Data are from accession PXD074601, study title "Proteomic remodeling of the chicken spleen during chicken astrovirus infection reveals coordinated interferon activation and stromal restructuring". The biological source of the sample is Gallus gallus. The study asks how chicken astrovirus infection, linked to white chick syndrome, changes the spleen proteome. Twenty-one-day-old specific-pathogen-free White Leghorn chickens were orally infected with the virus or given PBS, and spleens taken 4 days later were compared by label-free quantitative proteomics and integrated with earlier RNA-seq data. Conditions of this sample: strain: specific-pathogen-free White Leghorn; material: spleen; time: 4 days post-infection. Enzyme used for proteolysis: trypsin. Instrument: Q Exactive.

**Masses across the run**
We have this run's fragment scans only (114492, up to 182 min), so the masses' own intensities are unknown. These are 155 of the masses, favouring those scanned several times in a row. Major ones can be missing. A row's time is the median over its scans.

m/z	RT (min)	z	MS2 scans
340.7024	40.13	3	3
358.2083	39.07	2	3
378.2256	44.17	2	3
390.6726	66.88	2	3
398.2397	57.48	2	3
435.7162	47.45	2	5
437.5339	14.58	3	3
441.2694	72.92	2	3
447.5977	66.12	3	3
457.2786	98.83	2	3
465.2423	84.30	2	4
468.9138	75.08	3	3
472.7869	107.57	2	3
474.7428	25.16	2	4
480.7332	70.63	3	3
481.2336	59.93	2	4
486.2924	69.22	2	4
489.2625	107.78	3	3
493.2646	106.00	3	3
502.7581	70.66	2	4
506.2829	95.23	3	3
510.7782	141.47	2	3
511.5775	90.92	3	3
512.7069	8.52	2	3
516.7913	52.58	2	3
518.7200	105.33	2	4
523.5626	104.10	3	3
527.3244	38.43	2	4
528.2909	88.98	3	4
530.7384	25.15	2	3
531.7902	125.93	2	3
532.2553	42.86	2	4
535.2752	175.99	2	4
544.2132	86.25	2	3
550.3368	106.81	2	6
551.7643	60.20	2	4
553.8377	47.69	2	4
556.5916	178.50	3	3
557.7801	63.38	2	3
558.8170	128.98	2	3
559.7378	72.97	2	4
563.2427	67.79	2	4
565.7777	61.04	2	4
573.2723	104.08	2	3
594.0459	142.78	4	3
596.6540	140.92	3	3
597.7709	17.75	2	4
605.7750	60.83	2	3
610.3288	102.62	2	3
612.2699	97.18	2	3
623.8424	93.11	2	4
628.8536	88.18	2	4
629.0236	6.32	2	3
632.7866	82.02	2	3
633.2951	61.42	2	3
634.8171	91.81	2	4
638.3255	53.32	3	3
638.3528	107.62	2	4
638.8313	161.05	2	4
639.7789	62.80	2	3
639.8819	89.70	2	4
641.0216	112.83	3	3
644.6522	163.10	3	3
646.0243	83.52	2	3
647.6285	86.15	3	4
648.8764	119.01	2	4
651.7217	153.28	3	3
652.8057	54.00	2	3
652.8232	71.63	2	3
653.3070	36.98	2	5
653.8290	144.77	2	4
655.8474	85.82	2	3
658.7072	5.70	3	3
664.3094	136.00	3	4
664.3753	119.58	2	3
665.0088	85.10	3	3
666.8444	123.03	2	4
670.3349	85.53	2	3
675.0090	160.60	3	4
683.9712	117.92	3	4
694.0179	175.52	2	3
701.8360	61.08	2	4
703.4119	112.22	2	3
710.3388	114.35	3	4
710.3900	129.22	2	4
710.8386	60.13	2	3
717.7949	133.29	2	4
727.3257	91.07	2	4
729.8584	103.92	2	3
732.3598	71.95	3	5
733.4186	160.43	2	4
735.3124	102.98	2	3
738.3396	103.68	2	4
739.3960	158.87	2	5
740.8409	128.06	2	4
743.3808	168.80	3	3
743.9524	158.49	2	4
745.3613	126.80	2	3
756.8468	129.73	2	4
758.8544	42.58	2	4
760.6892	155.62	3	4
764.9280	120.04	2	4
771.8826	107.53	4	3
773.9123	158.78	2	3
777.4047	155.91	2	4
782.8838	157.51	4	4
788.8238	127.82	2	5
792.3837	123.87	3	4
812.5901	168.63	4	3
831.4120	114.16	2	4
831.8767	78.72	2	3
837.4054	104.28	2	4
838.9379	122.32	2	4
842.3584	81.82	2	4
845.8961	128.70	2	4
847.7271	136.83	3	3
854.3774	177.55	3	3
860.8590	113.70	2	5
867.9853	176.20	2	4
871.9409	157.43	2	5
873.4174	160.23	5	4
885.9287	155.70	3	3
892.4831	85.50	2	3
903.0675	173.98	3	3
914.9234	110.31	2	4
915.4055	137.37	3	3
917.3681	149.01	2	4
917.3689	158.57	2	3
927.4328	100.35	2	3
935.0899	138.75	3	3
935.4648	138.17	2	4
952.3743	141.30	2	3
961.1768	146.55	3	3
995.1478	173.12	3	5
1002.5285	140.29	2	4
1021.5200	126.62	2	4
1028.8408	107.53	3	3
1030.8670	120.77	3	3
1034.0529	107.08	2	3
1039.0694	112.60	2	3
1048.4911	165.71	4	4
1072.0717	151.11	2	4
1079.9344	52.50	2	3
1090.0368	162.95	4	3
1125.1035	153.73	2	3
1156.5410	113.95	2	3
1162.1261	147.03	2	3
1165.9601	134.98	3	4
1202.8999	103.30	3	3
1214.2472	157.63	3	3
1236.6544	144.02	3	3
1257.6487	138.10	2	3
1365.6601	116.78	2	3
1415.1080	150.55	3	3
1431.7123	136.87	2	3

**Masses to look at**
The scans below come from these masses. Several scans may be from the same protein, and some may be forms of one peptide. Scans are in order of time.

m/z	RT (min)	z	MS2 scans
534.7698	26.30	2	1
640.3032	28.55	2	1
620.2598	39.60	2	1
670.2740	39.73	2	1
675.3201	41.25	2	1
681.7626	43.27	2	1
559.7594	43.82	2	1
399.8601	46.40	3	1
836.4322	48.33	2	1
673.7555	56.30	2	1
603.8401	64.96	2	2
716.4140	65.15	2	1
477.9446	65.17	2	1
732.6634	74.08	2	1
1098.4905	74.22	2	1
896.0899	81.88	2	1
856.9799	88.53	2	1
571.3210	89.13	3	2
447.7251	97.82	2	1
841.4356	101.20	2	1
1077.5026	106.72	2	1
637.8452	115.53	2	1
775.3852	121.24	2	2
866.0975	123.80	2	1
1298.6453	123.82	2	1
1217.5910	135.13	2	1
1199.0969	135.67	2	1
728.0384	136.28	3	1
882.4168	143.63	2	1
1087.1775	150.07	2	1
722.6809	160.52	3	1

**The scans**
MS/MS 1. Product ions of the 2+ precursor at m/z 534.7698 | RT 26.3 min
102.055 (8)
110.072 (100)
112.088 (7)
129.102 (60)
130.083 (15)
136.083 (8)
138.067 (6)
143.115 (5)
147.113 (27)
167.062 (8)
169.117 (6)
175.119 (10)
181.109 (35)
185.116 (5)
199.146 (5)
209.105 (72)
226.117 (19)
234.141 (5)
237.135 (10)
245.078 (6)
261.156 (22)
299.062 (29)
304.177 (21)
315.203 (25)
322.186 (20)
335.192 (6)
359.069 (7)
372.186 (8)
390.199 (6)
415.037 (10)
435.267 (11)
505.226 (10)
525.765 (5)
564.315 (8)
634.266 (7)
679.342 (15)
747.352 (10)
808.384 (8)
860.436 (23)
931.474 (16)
What each peak is:
mz,ion
102.055,Imm-E
110.072,Imm-H
129.102,y1-H2O+
147.113,y1+
181.109,a2+
209.105,b2+
245.078,int ED
261.156,y2+
304.177,b3-H2O+
322.186,b3+
372.186,y3-H2O+
390.199,y3+
435.267,b4+
505.226,y4+
525.765,precursor-H2O++
564.315,b5+
634.266,y5+
679.342,b6+
747.352,y6+
808.384,b7+
860.436,y7+
931.474,y8+
Proposed sequence: HALLEDENK (confident, 99%)

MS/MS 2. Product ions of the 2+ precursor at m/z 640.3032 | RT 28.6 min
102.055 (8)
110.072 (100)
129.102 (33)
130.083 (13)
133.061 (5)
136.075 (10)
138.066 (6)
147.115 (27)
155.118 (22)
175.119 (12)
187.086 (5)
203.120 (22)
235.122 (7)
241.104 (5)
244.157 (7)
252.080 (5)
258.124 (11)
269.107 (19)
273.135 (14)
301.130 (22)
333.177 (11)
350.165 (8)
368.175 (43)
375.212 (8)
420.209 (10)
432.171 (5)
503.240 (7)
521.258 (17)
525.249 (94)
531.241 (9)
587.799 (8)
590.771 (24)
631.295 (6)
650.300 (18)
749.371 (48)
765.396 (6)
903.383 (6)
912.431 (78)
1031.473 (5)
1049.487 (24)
What each peak is:
mz,ion
102.055,Imm-E
110.072,Imm-H
129.102,y1-H2O+
136.075,Imm-Y
147.115,y1+
203.120,a2+
269.107,int MH
273.135,int HY-CO
301.130,int HY
333.177,y3+
350.165,b3-H2O+
368.175,b3+
420.209,y4+
432.171,int MHY
503.240,a4+
521.258,y5+
525.249,y9++
531.241,b4+
590.771,y10++
631.295,precursor-H2O++
650.300,y6+
749.371,y7+
912.431,y8+
1031.473,y9-H2O+
1049.487,y9+
Proposed sequence: VMHYVETSGEK (confident, 99%)

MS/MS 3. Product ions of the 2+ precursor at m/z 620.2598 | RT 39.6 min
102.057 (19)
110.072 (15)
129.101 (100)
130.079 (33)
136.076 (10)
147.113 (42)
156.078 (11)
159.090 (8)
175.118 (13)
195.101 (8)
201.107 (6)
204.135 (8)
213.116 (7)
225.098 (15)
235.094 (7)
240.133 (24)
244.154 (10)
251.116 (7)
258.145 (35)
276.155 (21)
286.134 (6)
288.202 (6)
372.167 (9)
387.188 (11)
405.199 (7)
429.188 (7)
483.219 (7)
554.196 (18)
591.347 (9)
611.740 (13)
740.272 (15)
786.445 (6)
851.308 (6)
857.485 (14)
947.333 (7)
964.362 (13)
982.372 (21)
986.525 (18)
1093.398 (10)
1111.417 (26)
What each peak is:
mz,ion
129.101,y1-H2O+
147.113,y1+
159.090,Imm-W
240.133,b2-H2O+
258.145,b2+
276.155,y2+
387.188,y3-H2O+
405.199,y3+
429.188,int NQW
483.219,b4-NH3+
554.196,y4+
611.740,precursor-NH3++
740.272,y5+
851.308,y6-NH3+
947.333,b7-NH3+
964.362,b7+
982.372,y7+
1093.398,b8+
1111.417,y8+
Proposed sequence: KENQWC(+45.99)EEK (confident, 99%)

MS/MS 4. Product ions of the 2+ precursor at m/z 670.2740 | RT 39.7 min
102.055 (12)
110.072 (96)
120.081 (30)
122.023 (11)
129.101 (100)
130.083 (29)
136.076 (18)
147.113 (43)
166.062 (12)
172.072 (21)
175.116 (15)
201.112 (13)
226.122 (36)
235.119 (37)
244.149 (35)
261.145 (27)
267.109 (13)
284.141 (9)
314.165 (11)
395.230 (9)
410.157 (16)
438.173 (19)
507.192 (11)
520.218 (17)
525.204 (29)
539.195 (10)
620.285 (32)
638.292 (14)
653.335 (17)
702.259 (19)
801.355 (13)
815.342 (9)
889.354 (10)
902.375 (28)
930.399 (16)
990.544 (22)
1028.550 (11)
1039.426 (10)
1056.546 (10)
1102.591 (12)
What each peak is:
mz,ion
102.055,Imm-E
110.072,Imm-H
129.101,y1-H2O+
136.076,Imm-Y
147.113,y1+
172.072,b2+
267.109,int EH
410.157,y3+
438.173,b4+
507.192,b5-H2O+
520.218,y8++
525.204,b5+
539.195,y4+
620.285,b6-H2O+
638.292,b6+
702.259,y5+
801.355,b7+
815.342,y6+
902.375,y7+
930.399,b8+
1039.426,y8+
Proposed sequence: GNEHSIYEC(+45.99)NK (confident, 99%)

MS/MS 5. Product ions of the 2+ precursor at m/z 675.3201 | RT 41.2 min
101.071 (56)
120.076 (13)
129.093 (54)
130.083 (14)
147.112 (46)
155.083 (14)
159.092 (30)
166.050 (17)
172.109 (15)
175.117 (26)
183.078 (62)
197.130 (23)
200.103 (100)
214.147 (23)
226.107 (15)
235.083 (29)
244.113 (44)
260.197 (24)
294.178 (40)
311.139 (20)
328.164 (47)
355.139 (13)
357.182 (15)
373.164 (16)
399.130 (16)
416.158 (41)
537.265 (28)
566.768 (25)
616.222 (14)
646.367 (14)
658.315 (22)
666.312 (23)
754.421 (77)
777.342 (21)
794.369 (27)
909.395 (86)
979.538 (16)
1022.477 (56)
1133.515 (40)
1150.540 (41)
What each peak is:
mz,ion
101.071,Imm-Q
147.112,y1+
172.109,a2+
183.078,b2-NH3+
200.103,b2+
294.178,y2+
311.139,b3-NH3+
328.164,b3+
537.265,y4+
566.768,y9-H2O++
666.312,y5+
777.342,y6-NH3+
794.369,y6+
909.395,y7+
1022.477,y8+
1133.515,y9-NH3+
1150.540,y9+
Proposed sequence: AQQIDQENEFK (confident, 99%)

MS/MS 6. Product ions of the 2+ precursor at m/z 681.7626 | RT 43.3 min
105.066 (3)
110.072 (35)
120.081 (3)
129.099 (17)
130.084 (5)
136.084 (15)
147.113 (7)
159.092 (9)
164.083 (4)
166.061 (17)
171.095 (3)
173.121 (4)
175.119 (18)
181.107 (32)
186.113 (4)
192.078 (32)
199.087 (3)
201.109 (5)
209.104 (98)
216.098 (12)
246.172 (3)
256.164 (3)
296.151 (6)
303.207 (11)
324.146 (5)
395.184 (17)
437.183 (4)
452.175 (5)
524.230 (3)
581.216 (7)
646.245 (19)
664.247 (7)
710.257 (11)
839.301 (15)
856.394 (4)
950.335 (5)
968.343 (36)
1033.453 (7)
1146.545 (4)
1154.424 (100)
What each peak is:
mz,ion
110.072,Imm-H
159.092,Imm-W
175.119,y1+
181.107,a2+
209.104,b2+
296.151,int HW-CO
324.146,int HW
395.184,b3+
452.175,y3+
524.230,b4+
581.216,y4+
646.245,y9++
710.257,y5+
839.301,y6+
950.335,y7-H2O+
968.343,y7+
1154.424,y8+
Proposed sequence: AHWEEEEC(+45.99)QR (confident, 99%)

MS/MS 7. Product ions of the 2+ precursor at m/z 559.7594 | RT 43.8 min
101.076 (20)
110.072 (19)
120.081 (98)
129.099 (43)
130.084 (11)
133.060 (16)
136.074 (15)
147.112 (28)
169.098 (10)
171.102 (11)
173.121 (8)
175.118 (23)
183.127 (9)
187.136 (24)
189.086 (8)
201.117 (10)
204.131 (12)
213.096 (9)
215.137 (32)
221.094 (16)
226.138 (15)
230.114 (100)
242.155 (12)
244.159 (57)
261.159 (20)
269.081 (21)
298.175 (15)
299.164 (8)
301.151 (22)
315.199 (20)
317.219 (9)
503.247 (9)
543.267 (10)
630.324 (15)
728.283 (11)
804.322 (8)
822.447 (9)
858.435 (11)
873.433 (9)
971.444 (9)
What each peak is:
mz,ion
110.072,Imm-H
120.081,Imm-F
130.084,y1-NH3+
147.112,y1+
269.081,a2+
298.175,y3-NH3+
315.199,y3+
804.322,b6+
822.447,y7+
971.444,y8+
Proposed sequence: FC(+45.99)QEHLAPK (confident, 98%)

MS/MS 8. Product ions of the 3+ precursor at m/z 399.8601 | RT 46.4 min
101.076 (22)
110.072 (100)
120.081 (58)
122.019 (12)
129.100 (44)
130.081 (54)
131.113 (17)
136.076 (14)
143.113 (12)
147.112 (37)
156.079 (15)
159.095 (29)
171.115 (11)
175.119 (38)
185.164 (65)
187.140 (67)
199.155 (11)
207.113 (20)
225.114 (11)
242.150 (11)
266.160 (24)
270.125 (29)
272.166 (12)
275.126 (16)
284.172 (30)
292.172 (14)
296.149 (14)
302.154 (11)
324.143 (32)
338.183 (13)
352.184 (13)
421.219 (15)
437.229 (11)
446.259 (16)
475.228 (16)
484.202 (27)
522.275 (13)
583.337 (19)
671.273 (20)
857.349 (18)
What each peak is:
mz,ion
110.072,Imm-H
129.100,y1-H2O+
147.112,y1+
185.164,a2+
266.160,y2-H2O+
284.172,y2+
484.202,y7-H2O++
522.275,y4+
671.273,y5+
857.349,y6+
Proposed sequence: VIQWC(+45.99)THHK (confident, 99%)

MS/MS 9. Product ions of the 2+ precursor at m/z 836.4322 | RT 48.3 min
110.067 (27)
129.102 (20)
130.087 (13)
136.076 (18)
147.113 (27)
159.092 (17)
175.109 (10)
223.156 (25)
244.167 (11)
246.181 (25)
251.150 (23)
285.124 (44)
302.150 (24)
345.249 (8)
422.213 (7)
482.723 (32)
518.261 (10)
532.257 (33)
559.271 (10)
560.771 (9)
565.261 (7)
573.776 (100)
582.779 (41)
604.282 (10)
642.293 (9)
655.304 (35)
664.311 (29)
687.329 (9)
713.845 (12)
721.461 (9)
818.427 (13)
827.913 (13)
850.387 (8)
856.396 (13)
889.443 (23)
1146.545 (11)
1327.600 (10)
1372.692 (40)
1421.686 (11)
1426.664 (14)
What each peak is:
mz,ion
129.102,y1-H2O+
130.087,y1-NH3+
136.076,Imm-Y
147.113,y1+
223.156,a2+
246.181,y2+
251.150,b2+
345.249,y3+
422.213,b4+
482.723,b8++
532.257,b9++
559.271,b5+
573.776,b10-H2O++
582.779,b10++
655.304,b11-H2O++
664.311,b11++
687.329,b6+
713.845,b12++
827.913,precursor-NH3++
850.387,b7+
1146.545,b10-H2O+
1327.600,b11+
1426.664,b12+
Proposed sequence: HLGNHQYNVTYVVK (confident, 99%)

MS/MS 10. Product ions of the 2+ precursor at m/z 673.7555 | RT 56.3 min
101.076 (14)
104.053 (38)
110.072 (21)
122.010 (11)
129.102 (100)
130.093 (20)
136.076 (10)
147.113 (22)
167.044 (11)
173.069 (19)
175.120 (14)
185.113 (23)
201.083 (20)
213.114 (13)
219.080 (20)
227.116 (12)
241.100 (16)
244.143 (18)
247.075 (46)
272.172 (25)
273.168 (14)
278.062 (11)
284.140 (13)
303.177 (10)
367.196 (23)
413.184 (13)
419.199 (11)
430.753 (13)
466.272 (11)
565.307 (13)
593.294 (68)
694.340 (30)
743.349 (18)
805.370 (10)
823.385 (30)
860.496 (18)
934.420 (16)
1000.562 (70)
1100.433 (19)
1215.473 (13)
What each peak is:
mz,ion
104.053,Imm-M
129.102,y1-H2O+
136.076,Imm-Y
147.113,y1+
219.080,a2+
247.075,b2+
367.196,y3+
593.294,y5+
694.340,y6+
805.370,y7-H2O+
823.385,y7+
934.420,y8-NH3+
1100.433,y9+
1215.473,y10+
Proposed sequence: MDC(+45.99)QETPEGYK (confident, 99%)

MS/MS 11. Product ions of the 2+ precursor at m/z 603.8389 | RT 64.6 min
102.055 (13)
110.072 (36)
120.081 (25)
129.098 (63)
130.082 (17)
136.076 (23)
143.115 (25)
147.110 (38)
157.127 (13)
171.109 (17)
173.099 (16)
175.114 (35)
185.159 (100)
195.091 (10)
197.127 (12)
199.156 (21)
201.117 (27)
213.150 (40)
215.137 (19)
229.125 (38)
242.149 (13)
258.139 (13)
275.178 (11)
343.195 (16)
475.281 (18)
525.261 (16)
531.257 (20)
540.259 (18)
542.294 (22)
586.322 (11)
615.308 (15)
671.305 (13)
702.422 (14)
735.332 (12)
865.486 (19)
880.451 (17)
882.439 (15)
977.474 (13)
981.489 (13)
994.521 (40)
What each peak is:
mz,ion
102.055,Imm-E
136.076,Imm-Y
343.195,y6-NH3++
475.281,y4+
586.322,b5-H2O+
702.422,y6+
865.486,y7+
994.521,y8+
Proposed sequence: IVEYVQSLQK (probable, 85%)

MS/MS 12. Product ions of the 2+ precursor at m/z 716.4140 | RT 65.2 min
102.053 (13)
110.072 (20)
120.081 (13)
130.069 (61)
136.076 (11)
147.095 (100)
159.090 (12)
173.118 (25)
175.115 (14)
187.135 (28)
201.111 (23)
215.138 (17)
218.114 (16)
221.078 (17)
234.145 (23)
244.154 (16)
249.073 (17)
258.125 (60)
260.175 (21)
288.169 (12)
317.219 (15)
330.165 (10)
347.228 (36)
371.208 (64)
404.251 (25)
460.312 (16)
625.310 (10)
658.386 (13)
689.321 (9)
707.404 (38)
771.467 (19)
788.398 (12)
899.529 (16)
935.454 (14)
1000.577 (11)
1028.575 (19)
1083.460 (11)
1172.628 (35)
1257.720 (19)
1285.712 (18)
What each peak is:
mz,ion
317.219,y3+
404.251,y4+
658.386,b6+
707.404,precursor-H2O++
771.467,b7+
899.529,b8+
1000.577,a9+
1028.575,b9+
1172.628,b11+
1257.720,a12+
1285.712,b12+
Proposed sequence: RLTVTSLQESGLK (confident, 99%)

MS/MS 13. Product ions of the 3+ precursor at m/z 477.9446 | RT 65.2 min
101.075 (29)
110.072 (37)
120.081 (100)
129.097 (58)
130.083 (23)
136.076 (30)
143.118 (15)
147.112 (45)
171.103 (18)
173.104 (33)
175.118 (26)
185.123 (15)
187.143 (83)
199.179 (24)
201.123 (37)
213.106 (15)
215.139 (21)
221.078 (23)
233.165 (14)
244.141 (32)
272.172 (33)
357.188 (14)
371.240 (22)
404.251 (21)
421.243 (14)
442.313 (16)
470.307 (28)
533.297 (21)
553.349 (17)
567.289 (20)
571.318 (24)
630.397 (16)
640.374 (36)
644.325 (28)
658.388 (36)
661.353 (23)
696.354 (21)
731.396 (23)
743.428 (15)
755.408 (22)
What each peak is:
mz,ion
147.112,y1+
371.240,b3+
404.251,y4+
442.313,a4+
470.307,b4+
533.297,y5+
553.349,b5-H2O+
630.397,a6+
640.374,b6-H2O+
644.325,y6-NH3+
658.388,b6+
661.353,y6+
Proposed sequence: RLTVTSLQESGLK (confident, 99%)

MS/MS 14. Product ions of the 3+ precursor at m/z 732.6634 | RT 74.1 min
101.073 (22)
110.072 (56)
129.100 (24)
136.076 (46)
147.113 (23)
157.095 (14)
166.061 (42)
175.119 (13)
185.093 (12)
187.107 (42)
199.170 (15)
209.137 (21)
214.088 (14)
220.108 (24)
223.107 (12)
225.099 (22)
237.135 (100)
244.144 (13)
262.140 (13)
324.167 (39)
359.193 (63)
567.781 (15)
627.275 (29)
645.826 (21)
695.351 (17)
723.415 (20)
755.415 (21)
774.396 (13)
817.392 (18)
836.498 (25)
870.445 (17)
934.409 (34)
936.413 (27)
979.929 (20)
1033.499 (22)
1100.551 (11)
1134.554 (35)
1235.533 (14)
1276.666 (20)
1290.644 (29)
What each peak is:
mz,ion
110.072,Imm-H
147.113,y1+
209.137,a2+
237.135,b2+
262.140,y2+
324.167,b3+
359.193,y3+
817.392,y7+
936.413,y17++
979.929,y18++
Proposed sequence: VHSPSGAVEEC(+45.99)HVSELEPDK via the M+1 peak (probable, 90%)

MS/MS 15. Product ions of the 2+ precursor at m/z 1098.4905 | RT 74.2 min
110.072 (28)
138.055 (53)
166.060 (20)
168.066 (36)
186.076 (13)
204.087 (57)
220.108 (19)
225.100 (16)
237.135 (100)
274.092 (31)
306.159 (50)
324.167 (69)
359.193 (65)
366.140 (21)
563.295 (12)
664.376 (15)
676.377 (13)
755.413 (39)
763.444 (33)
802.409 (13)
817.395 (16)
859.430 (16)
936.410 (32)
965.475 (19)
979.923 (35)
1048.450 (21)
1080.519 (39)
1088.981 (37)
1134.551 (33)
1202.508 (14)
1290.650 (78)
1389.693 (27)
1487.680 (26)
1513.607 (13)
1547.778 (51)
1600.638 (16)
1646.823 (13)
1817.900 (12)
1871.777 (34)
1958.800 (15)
What each peak is:
mz,ion
110.072,Imm-H
237.135,b2+
306.159,b3-H2O+
324.167,b3+
359.193,y3+
817.395,y7+
936.410,y17++
979.923,y18++
1048.450,y19++
1088.981,precursor-H2O++
1202.508,y10+
Proposed sequence: VHSPSGAVEEC(+45.99)HVSELEPDK via the M+1 peak (probable, 90%)

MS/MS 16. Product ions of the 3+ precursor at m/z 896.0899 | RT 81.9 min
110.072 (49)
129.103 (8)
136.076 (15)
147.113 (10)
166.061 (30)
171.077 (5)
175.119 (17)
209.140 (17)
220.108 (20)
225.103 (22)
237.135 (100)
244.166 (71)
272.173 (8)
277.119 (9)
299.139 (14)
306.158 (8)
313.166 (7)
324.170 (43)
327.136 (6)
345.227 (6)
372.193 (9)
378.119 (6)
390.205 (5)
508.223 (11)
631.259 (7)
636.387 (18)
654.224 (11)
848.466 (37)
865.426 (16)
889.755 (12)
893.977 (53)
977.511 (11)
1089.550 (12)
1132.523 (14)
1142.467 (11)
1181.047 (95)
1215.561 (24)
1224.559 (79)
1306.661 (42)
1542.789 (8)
What each peak is:
mz,ion
110.072,Imm-H
136.076,Imm-Y
175.119,y1+
209.140,a2+
237.135,b2+
306.158,b3-H2O+
324.170,b3+
345.227,y3+
631.259,b12-H2O++
636.387,y5+
848.466,y7+
889.755,precursor-NH3+++
977.511,y8+
1132.523,y20++
1142.467,b11+
1181.047,y21++
1215.561,y22-H2O++
1224.559,y22++
1306.661,y11+
1542.789,y13+
Proposed sequence: VHSPSGAVEEC(+45.99)HVSELEPDKYAVR via the M+2 peak (probable, 90%)

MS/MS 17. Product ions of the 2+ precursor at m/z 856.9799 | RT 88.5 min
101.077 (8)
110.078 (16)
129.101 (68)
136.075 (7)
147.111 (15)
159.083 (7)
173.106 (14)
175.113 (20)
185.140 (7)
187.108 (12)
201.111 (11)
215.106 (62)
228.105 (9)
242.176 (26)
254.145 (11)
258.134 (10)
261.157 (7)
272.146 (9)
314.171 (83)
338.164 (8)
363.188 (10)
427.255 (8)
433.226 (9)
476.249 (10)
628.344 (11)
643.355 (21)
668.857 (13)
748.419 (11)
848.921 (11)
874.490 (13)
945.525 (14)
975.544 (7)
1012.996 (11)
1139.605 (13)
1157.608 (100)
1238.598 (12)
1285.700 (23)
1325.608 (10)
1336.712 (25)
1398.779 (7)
What each peak is:
mz,ion
129.101,y1-H2O+
147.111,y1+
187.108,a2+
215.106,b2+
314.171,b3+
363.188,y3+
427.255,b4+
643.355,y12++
874.490,y8+
945.525,y9+
1139.605,y11-H2O+
1157.608,y11+
1285.700,y12+
1398.779,y13+
Proposed sequence: DVVIKPDAPSTLLSEK via the M+1 peak (confident, 99%)

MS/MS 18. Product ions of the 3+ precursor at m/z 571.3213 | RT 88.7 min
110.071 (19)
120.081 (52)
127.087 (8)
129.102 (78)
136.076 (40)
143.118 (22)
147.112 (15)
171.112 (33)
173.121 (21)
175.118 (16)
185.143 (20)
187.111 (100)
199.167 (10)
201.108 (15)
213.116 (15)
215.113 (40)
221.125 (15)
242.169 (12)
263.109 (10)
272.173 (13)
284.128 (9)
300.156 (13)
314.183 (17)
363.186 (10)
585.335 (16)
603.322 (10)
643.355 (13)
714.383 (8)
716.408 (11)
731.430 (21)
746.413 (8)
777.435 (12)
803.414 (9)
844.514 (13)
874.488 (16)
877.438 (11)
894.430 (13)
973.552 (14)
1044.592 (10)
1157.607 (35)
What each peak is:
mz,ion
129.102,y1-H2O+
147.112,y1+
187.111,a2+
363.186,y3+
643.355,y12++
777.435,y7+
874.488,y8+
1157.607,y11+
Proposed sequence: DVVIKPDAPSTLLSEK (probable, 90%)

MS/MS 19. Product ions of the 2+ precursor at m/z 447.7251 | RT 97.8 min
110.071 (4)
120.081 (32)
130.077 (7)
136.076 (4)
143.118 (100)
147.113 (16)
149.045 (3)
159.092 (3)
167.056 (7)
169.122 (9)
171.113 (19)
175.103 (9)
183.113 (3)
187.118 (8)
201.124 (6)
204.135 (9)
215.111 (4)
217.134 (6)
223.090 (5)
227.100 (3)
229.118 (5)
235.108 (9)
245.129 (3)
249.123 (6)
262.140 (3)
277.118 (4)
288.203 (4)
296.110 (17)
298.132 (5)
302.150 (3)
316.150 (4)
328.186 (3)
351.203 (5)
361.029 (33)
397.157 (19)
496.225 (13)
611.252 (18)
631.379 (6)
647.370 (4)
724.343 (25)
What each peak is:
mz,ion
143.118,a2+
147.113,y1+
171.113,b2+
183.113,int VT-H2O
201.124,int VT
229.118,int LD
296.110,y2+
316.150,int DVT
328.186,int LDV
397.157,y3+
496.225,y4+
611.252,y5+
724.343,y6+
Proposed sequence: GLLDVTC(+45.99)K (confident, 99%)

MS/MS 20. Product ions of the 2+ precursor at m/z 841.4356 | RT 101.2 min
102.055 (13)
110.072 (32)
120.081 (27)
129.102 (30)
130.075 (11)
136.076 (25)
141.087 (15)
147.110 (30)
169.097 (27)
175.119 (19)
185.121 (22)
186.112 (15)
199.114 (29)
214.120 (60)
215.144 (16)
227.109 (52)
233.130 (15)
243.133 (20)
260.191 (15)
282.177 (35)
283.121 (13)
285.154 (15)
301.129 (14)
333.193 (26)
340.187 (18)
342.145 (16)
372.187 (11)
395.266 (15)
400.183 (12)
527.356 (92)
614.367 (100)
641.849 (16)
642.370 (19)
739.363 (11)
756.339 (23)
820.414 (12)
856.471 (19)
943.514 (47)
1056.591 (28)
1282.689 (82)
What each peak is:
mz,ion
102.055,Imm-E
129.102,y1-H2O+
147.110,y1+
214.120,b3+
285.154,b4+
340.187,int PEL
372.187,a5+
400.183,b5+
527.356,y5+
641.849,y12++
642.370,y6+
739.363,b8+
856.471,y8+
943.514,y9+
1056.591,y10+
1282.689,y12+
Proposed sequence: GGVADPELSDVDPAVLK (confident, 99%)

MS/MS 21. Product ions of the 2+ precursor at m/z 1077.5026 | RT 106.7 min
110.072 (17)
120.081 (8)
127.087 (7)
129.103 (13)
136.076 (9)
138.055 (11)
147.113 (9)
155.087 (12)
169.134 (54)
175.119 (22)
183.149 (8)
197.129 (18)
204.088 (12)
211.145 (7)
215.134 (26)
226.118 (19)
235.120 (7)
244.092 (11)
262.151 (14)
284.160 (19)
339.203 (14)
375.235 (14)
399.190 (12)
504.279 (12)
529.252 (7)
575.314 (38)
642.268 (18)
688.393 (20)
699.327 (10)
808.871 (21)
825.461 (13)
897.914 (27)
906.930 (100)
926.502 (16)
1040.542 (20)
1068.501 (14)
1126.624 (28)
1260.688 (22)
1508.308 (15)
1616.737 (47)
What each peak is:
mz,ion
110.072,Imm-H
169.134,int VP-CO
175.119,y1+
197.129,int VP
244.092,int DQ
262.151,y2+
284.160,int PVS
375.235,y3+
399.190,int PVSD
504.279,y4+
575.314,y5+
642.268,int PVSDQD
688.393,y6+
699.327,y12-NH3++
808.871,y14++
825.461,y7+
897.914,y16-H2O++
906.930,y16++
926.502,y8+
1040.542,y9+
1068.501,precursor-H2O++
1616.737,y14+
Proposed sequence: (-17.03)-QMVPVSDQDMNTHLAEISR (confident, 99%)

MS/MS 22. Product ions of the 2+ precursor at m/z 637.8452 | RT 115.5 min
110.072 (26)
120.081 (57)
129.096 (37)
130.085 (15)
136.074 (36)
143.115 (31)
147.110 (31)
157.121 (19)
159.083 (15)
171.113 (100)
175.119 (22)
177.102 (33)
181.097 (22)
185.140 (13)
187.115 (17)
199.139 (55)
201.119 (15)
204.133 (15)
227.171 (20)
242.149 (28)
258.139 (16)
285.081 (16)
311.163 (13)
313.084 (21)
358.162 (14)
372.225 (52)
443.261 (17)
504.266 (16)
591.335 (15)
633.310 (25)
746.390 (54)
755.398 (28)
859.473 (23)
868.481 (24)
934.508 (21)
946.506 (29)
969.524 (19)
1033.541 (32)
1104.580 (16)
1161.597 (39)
What each peak is:
mz,ion
130.085,y1-NH3+
147.110,y1+
171.113,b2+
242.149,b3+
358.162,int LED
504.266,y4+
633.310,y5+
746.390,y6+
859.473,y7+
946.506,y8+
1033.541,y9+
1104.580,y10+
1161.597,y11+
Proposed sequence: LGASSLLEDIEK (confident, 99%)

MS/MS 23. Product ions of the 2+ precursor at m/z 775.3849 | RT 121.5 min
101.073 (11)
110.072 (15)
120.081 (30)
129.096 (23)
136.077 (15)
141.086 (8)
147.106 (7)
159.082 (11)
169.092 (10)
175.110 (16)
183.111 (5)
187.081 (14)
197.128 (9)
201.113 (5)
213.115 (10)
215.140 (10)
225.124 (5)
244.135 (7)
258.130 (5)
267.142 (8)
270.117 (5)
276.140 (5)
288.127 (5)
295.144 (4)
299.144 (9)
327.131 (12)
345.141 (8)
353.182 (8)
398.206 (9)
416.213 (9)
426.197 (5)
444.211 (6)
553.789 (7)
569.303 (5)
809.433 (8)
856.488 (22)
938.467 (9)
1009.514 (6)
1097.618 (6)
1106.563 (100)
What each peak is:
mz,ion
120.081,Imm-F
197.128,int VP
327.131,b4-H2O+
345.141,b4+
416.213,a5+
426.197,b5-H2O+
444.211,b5+
553.789,y9++
809.433,y6+
938.467,y7+
1009.514,y8+
1106.563,y9+
Proposed sequence: GETGVPAEFSIWTR (probable, 90%)

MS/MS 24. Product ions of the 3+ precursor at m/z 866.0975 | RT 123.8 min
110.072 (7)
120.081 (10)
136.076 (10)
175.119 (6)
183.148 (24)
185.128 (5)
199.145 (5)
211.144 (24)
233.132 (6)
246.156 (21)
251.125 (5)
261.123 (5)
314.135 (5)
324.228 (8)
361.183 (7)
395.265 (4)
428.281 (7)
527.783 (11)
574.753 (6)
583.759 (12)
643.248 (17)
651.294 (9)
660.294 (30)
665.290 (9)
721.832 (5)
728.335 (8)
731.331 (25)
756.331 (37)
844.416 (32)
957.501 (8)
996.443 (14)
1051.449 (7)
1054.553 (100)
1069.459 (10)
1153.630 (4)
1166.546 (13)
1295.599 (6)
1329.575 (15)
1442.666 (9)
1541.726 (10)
What each peak is:
mz,ion
110.072,Imm-H
120.081,Imm-F
136.076,Imm-Y
175.119,y1+
183.148,int IP-CO
185.128,int IA
211.144,int IP
246.156,y2+
261.123,int PY
314.135,int PES
324.228,int PII
361.183,y3+
395.265,int PIIA
527.783,y10++
574.753,b10-H2O++
583.759,b10++
643.248,b5+
660.294,y6+
665.290,b11++
721.832,b12++
728.335,a6+
731.331,y7+
756.331,b6+
844.416,y8+
957.501,y9+
1051.449,b9-H2O+
1054.553,y10+
1069.459,b9+
1153.630,y11+
1329.575,b11+
1442.666,b12+
1541.726,b13+
Proposed sequence: FNDEHIPESPYLVPIIAPSDDAR via the M+1 peak (confident, 99%)

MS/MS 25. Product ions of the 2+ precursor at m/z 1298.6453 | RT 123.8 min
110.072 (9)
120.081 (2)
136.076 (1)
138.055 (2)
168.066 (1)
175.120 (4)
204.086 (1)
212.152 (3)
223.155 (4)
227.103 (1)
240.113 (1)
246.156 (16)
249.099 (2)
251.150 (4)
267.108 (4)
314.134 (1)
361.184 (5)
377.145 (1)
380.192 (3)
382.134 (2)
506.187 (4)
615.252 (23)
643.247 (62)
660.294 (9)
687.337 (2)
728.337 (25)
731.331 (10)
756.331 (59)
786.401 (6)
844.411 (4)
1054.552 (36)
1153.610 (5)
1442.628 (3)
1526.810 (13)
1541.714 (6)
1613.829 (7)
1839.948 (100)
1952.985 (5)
What each peak is:
mz,ion
110.072,Imm-H
120.081,Imm-F
136.076,Imm-Y
175.120,y1+
223.155,int HI-CO
227.103,int PE
246.156,y2+
249.099,int EH-H2O
251.150,int HI
267.108,int EH
314.134,int PES
361.184,y3+
377.145,b3+
380.192,int EHI
382.134,int DEH
506.187,b4+
615.252,a5+
643.247,b5+
660.294,y6+
687.337,int PESPYL
728.337,a6+
731.331,y7+
756.331,b6+
844.411,y8+
1054.552,y10+
1153.610,y11+
1526.810,y14+
1541.714,b13+
1839.948,y17+
Proposed sequence: FNDEHIPESPYLVPIIAPSDDAR via the M+1 peak (confident, 99%)

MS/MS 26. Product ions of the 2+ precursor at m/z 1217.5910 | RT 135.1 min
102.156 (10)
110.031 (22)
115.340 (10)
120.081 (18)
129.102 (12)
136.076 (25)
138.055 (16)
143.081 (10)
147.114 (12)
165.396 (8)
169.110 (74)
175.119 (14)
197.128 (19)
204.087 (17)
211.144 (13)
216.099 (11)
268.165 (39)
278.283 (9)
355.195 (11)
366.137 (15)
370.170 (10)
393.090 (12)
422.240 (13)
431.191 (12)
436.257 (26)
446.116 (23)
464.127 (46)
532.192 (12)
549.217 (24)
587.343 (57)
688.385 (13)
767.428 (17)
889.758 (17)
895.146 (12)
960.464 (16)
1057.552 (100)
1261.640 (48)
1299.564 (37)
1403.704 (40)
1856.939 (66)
What each peak is:
mz,ion
120.081,Imm-F
129.102,y1-H2O+
143.081,b2+
147.114,y1+
197.128,int PV
211.144,int IP
268.165,int PVA
355.195,int PVAS
370.170,int PSGQ
393.090,int AGC(+45.99)D
446.116,b5-H2O+
464.127,b5+
587.343,y5+
688.385,y6+
1057.552,y10+
1261.640,y12+
1403.704,y14+
Proposed sequence: AAGC(+45.99)DIPVASVAAGFPSGQTPLETK via the M+1 peak (probable, 90%)

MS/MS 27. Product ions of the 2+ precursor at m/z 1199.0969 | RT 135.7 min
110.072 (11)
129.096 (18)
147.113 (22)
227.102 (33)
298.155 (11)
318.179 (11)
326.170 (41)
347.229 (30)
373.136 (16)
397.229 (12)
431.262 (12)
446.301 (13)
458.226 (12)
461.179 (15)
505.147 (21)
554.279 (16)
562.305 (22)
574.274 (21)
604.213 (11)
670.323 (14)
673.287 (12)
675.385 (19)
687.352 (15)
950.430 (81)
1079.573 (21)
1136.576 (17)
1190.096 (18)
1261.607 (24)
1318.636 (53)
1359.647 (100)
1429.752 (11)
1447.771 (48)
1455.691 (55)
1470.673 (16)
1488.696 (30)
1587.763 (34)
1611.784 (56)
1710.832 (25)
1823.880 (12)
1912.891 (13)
What each peak is:
mz,ion
110.072,Imm-H
147.113,y1+
347.229,y3+
446.301,y4+
461.179,b5+
574.274,b6+
604.213,int PC(+45.99)EEV
670.323,b7-NH3+
687.352,b7+
950.430,y8+
1079.573,b11+
1136.576,b12+
1190.096,precursor-H2O++
1261.607,y11+
1318.636,y12+
1429.752,b15-H2O+
1447.771,b15+
1455.691,y13+
1611.784,y15+
1710.832,y16+
Proposed sequence: AGSNMLLVGVHGPTIPC(+45.99)EEVSIK (confident, 99%)
Likely co-fragmented peptide: IEGDAPEVVEPEDDLDIMLGNK, charge 2, m/z 1199.57; its peaks: y3+ 318.179, y4+ 431.262, y5+ 562.305, y6+ 675.385, y12+ 1359.647, y13+ 1488.696, y14+ 1587.763

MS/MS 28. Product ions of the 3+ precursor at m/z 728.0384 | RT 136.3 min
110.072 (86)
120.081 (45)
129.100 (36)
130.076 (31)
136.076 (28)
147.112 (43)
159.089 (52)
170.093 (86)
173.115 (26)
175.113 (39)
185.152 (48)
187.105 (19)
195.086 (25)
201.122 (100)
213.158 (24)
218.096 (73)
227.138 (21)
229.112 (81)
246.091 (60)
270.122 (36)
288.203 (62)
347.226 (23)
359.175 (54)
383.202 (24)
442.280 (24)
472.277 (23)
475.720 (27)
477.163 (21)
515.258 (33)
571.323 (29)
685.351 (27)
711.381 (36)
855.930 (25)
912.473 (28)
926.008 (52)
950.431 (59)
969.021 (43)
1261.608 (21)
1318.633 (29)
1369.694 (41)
Against scan 27, the neutral mass is about 215.09 Da lighter. The peaks in common include scan 27's y1+, y3+, y8+, y11+ and y12+. Shifted by that mass: scan 27's b5+ to 246.091 (b2+ here).
What each peak is:
mz,ion
110.072,Imm-H
129.100,y1-H2O+
147.112,y1+
218.096,a2+
246.091,b2+
347.226,y3+
359.175,b3+
475.720,y8++
571.323,b5+
855.930,y16++
912.473,y17++
950.431,y8+
969.021,y18++
1261.608,y11+
1318.633,y12+
Proposed sequence: NMLLVGVHGPTIPC(+45.99)EEVSIK (probable, 90%)

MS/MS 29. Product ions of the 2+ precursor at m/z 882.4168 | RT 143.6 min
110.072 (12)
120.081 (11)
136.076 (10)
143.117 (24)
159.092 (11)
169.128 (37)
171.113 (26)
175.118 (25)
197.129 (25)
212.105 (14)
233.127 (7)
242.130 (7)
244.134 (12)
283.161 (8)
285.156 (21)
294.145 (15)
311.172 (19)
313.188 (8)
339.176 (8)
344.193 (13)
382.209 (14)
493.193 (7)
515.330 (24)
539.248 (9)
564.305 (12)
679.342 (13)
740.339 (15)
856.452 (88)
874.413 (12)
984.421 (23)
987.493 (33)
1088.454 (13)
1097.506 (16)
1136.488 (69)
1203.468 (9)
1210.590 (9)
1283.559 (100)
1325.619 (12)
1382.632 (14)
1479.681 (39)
What each peak is:
mz,ion
120.081,Imm-F
143.117,a2+
171.113,b2+
175.118,y1+
197.129,int PV
212.105,int NP
285.156,b3+
311.172,int VNP
382.209,b4+
493.193,int PVFC(+45.99)
515.330,y4+
740.339,y12++
856.452,y7+
987.493,y8+
1136.488,y9+
1283.559,y10+
1382.632,y11+
1479.681,y12+
Proposed sequence: AVNPVFC(+45.99)MPEDVLQR (confident, 99%)

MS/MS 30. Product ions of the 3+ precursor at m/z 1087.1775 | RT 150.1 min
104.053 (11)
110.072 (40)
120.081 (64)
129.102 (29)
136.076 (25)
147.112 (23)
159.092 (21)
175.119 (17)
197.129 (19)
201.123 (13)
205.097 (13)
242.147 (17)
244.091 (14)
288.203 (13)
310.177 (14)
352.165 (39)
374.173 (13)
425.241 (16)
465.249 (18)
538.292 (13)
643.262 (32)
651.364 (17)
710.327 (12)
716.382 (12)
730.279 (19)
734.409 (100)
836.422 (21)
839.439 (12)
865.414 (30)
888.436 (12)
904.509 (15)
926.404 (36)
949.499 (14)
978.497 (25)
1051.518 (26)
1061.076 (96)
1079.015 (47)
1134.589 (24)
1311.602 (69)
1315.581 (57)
What each peak is:
mz,ion
104.053,Imm-M
120.081,Imm-F
129.102,y1-H2O+
136.076,Imm-Y
147.112,y1+
310.177,y2+
374.173,int MIE
425.241,int PVLD
538.292,y4+
734.409,y6+
865.414,b7+
888.436,y16++
904.509,y8+
978.497,b8+
Proposed sequence: KEFTDLMIEMEDQTNDVNEAGIPVLDYK via the M+2 peak (unlikely, 35%); or KEFTDLMIEMEDQTNDVN(+0.98)EAGIPVLDYK via the M+1 peak (unlikely, 25%); or KEFTDLMIEMEDQTN(+0.98)DVNEAGIPVLDYK via the M+1 peak (unlikely, 20%); or KEFTDLMIEMEDQ(+0.98)TNDVNEAGIPVLDYK via the M+1 peak (unlikely, 5%)
Deamidation and a 13C precursor both add about 1 Da.

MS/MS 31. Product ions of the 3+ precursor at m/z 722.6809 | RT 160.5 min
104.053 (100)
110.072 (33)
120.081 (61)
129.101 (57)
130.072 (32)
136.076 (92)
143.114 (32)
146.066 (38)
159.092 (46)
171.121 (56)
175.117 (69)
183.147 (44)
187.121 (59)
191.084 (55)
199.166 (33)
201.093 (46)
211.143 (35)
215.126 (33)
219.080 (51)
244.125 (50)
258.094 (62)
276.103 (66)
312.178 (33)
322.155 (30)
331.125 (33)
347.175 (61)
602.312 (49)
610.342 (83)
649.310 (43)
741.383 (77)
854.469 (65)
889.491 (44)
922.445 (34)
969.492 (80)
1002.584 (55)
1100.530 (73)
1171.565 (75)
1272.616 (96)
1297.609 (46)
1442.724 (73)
What each peak is:
mz,ion
104.053,Imm-M
110.072,Imm-H
136.076,Imm-Y
159.092,Imm-W
175.117,y1+
191.084,a2+
219.080,b2+
258.094,b3-H2O+
276.103,b3+
312.178,y2+
610.342,y5+
741.383,y6+
854.469,y7+
969.492,y8+
1100.530,y9+
1171.565,y10+
1272.616,y11+
1442.724,y13+
Proposed sequence: MSGVYWGLTAMDLMGQLHR (confident, 99%)

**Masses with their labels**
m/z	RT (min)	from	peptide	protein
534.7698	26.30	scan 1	HALLEDENK	PLXNB2
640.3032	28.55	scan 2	VMHYVETSGEK	PLXNB2
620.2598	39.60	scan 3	KENQWC(+45.99)EEK	SKP1
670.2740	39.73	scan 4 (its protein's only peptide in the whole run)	GNEHSIYEC(+45.99)NK	marco (rests on one peptide)
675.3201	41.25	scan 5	AQQIDQENEFK	IVD
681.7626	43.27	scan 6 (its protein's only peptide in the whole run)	AHWEEEEC(+45.99)QR	ENOPH1 (rests on one peptide)
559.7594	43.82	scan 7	FC(+45.99)QEHLAPK	IVD
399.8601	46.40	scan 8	VIQWC(+45.99)THHK	SKP1
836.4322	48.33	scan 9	HLGNHQYNVTYVVK	FLNB
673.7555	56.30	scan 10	MDC(+45.99)QETPEGYK	FLNB
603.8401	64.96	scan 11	IVEYVQSLQK	RABGGTB
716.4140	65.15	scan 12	RLTVTSLQESGLK	FLNB
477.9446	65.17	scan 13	RLTVTSLQESGLK	FLNB
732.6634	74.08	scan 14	VHSPSGAVEEC(+45.99)HVSELEPDK via the M+1 peak	FLNB
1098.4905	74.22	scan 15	VHSPSGAVEEC(+45.99)HVSELEPDK via the M+1 peak	FLNB
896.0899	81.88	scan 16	VHSPSGAVEEC(+45.99)HVSELEPDKYAVR via the M+2 peak	FLNB
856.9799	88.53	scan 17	DVVIKPDAPSTLLSEK via the M+1 peak	RABGGTB
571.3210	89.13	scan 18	DVVIKPDAPSTLLSEK	RABGGTB
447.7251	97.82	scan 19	GLLDVTC(+45.99)K	SKP1
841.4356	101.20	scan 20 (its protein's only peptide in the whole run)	GGVADPELSDVDPAVLK	COMMD3 (rests on one peptide)
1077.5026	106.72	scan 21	(-17.03)-QMVPVSDQDMNTHLAEISR	PLXNB2
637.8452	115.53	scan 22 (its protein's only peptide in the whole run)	LGASSLLEDIEK	DERA (rests on one peptide)
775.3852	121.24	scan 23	GETGVPAEFSIWTR	FLNB
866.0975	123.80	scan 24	FNDEHIPESPYLVPIIAPSDDAR via the M+1 peak	FLNB
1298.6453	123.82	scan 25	FNDEHIPESPYLVPIIAPSDDAR via the M+1 peak	FLNB
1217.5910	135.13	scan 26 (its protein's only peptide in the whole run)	AAGC(+45.99)DIPVASVAAGFPSGQTPLETK via the M+1 peak	DERA (rests on one peptide)
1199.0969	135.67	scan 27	AGSNMLLVGVHGPTIPC(+45.99)EEVSIK	FLNB
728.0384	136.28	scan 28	NMLLVGVHGPTIPC(+45.99)EEVSIK	FLNB
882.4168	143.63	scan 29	AVNPVFC(+45.99)MPEDVLQR	RABGGTB
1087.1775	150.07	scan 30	KEFTDLMIEMEDQTNDVNEAGIPVLDYK via the M+2 peak (uncertain)	PLXNB2
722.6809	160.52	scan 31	MSGVYWGLTAMDLMGQLHR	RABGGTB

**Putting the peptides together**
- Scans 1, 2, 21 and 30: 4 peptides of Plexin-B2 (PLXNB2, A0A8V0X4N3). These scans cover residues 135-145, 1258-1285, 1586-1594 and 1768-1786 of its 1845 residues.
- Scans 3, 8 and 19: 3 peptides of S-phase kinase-associated protein 1 (SKP1, Q5ZKF5). These scans cover residues 58-66, 114-121 and 155-163 of its 163 residues.
- Scans 5 and 7: 2 peptides of Isovaleryl-CoA dehydrogenase, mitochondrial (IVD, A0A8V0ZTF7). These scans cover residues 55-74 of its 420 residues.
- Scans 9, 10, 12, 13, 14, 15, 16, 23, 24, 25, 27 and 28: 9 peptides of Filamin B (FLNB, A0A1D5NYG3). These scans cover residues 2256-2269, 2316-2351, 2373-2396, 2479-2489 and 2590-2626 of its 2652 residues.
- Scans 11, 17, 18, 29 and 31: 4 peptides of Geranylgeranyl transferase type-2 subunit beta (RABGGTB, F1P4E5). These scans cover residues 7-22, 47-65, 119-128 and 308-322 of its 331 residues.
- Scans 22 and 26: 2 peptides of Deoxyribose-phosphate aldolase (DERA, A0A8V0YJT9). These scans cover residues 180-204 and 353-364 of its 383 residues.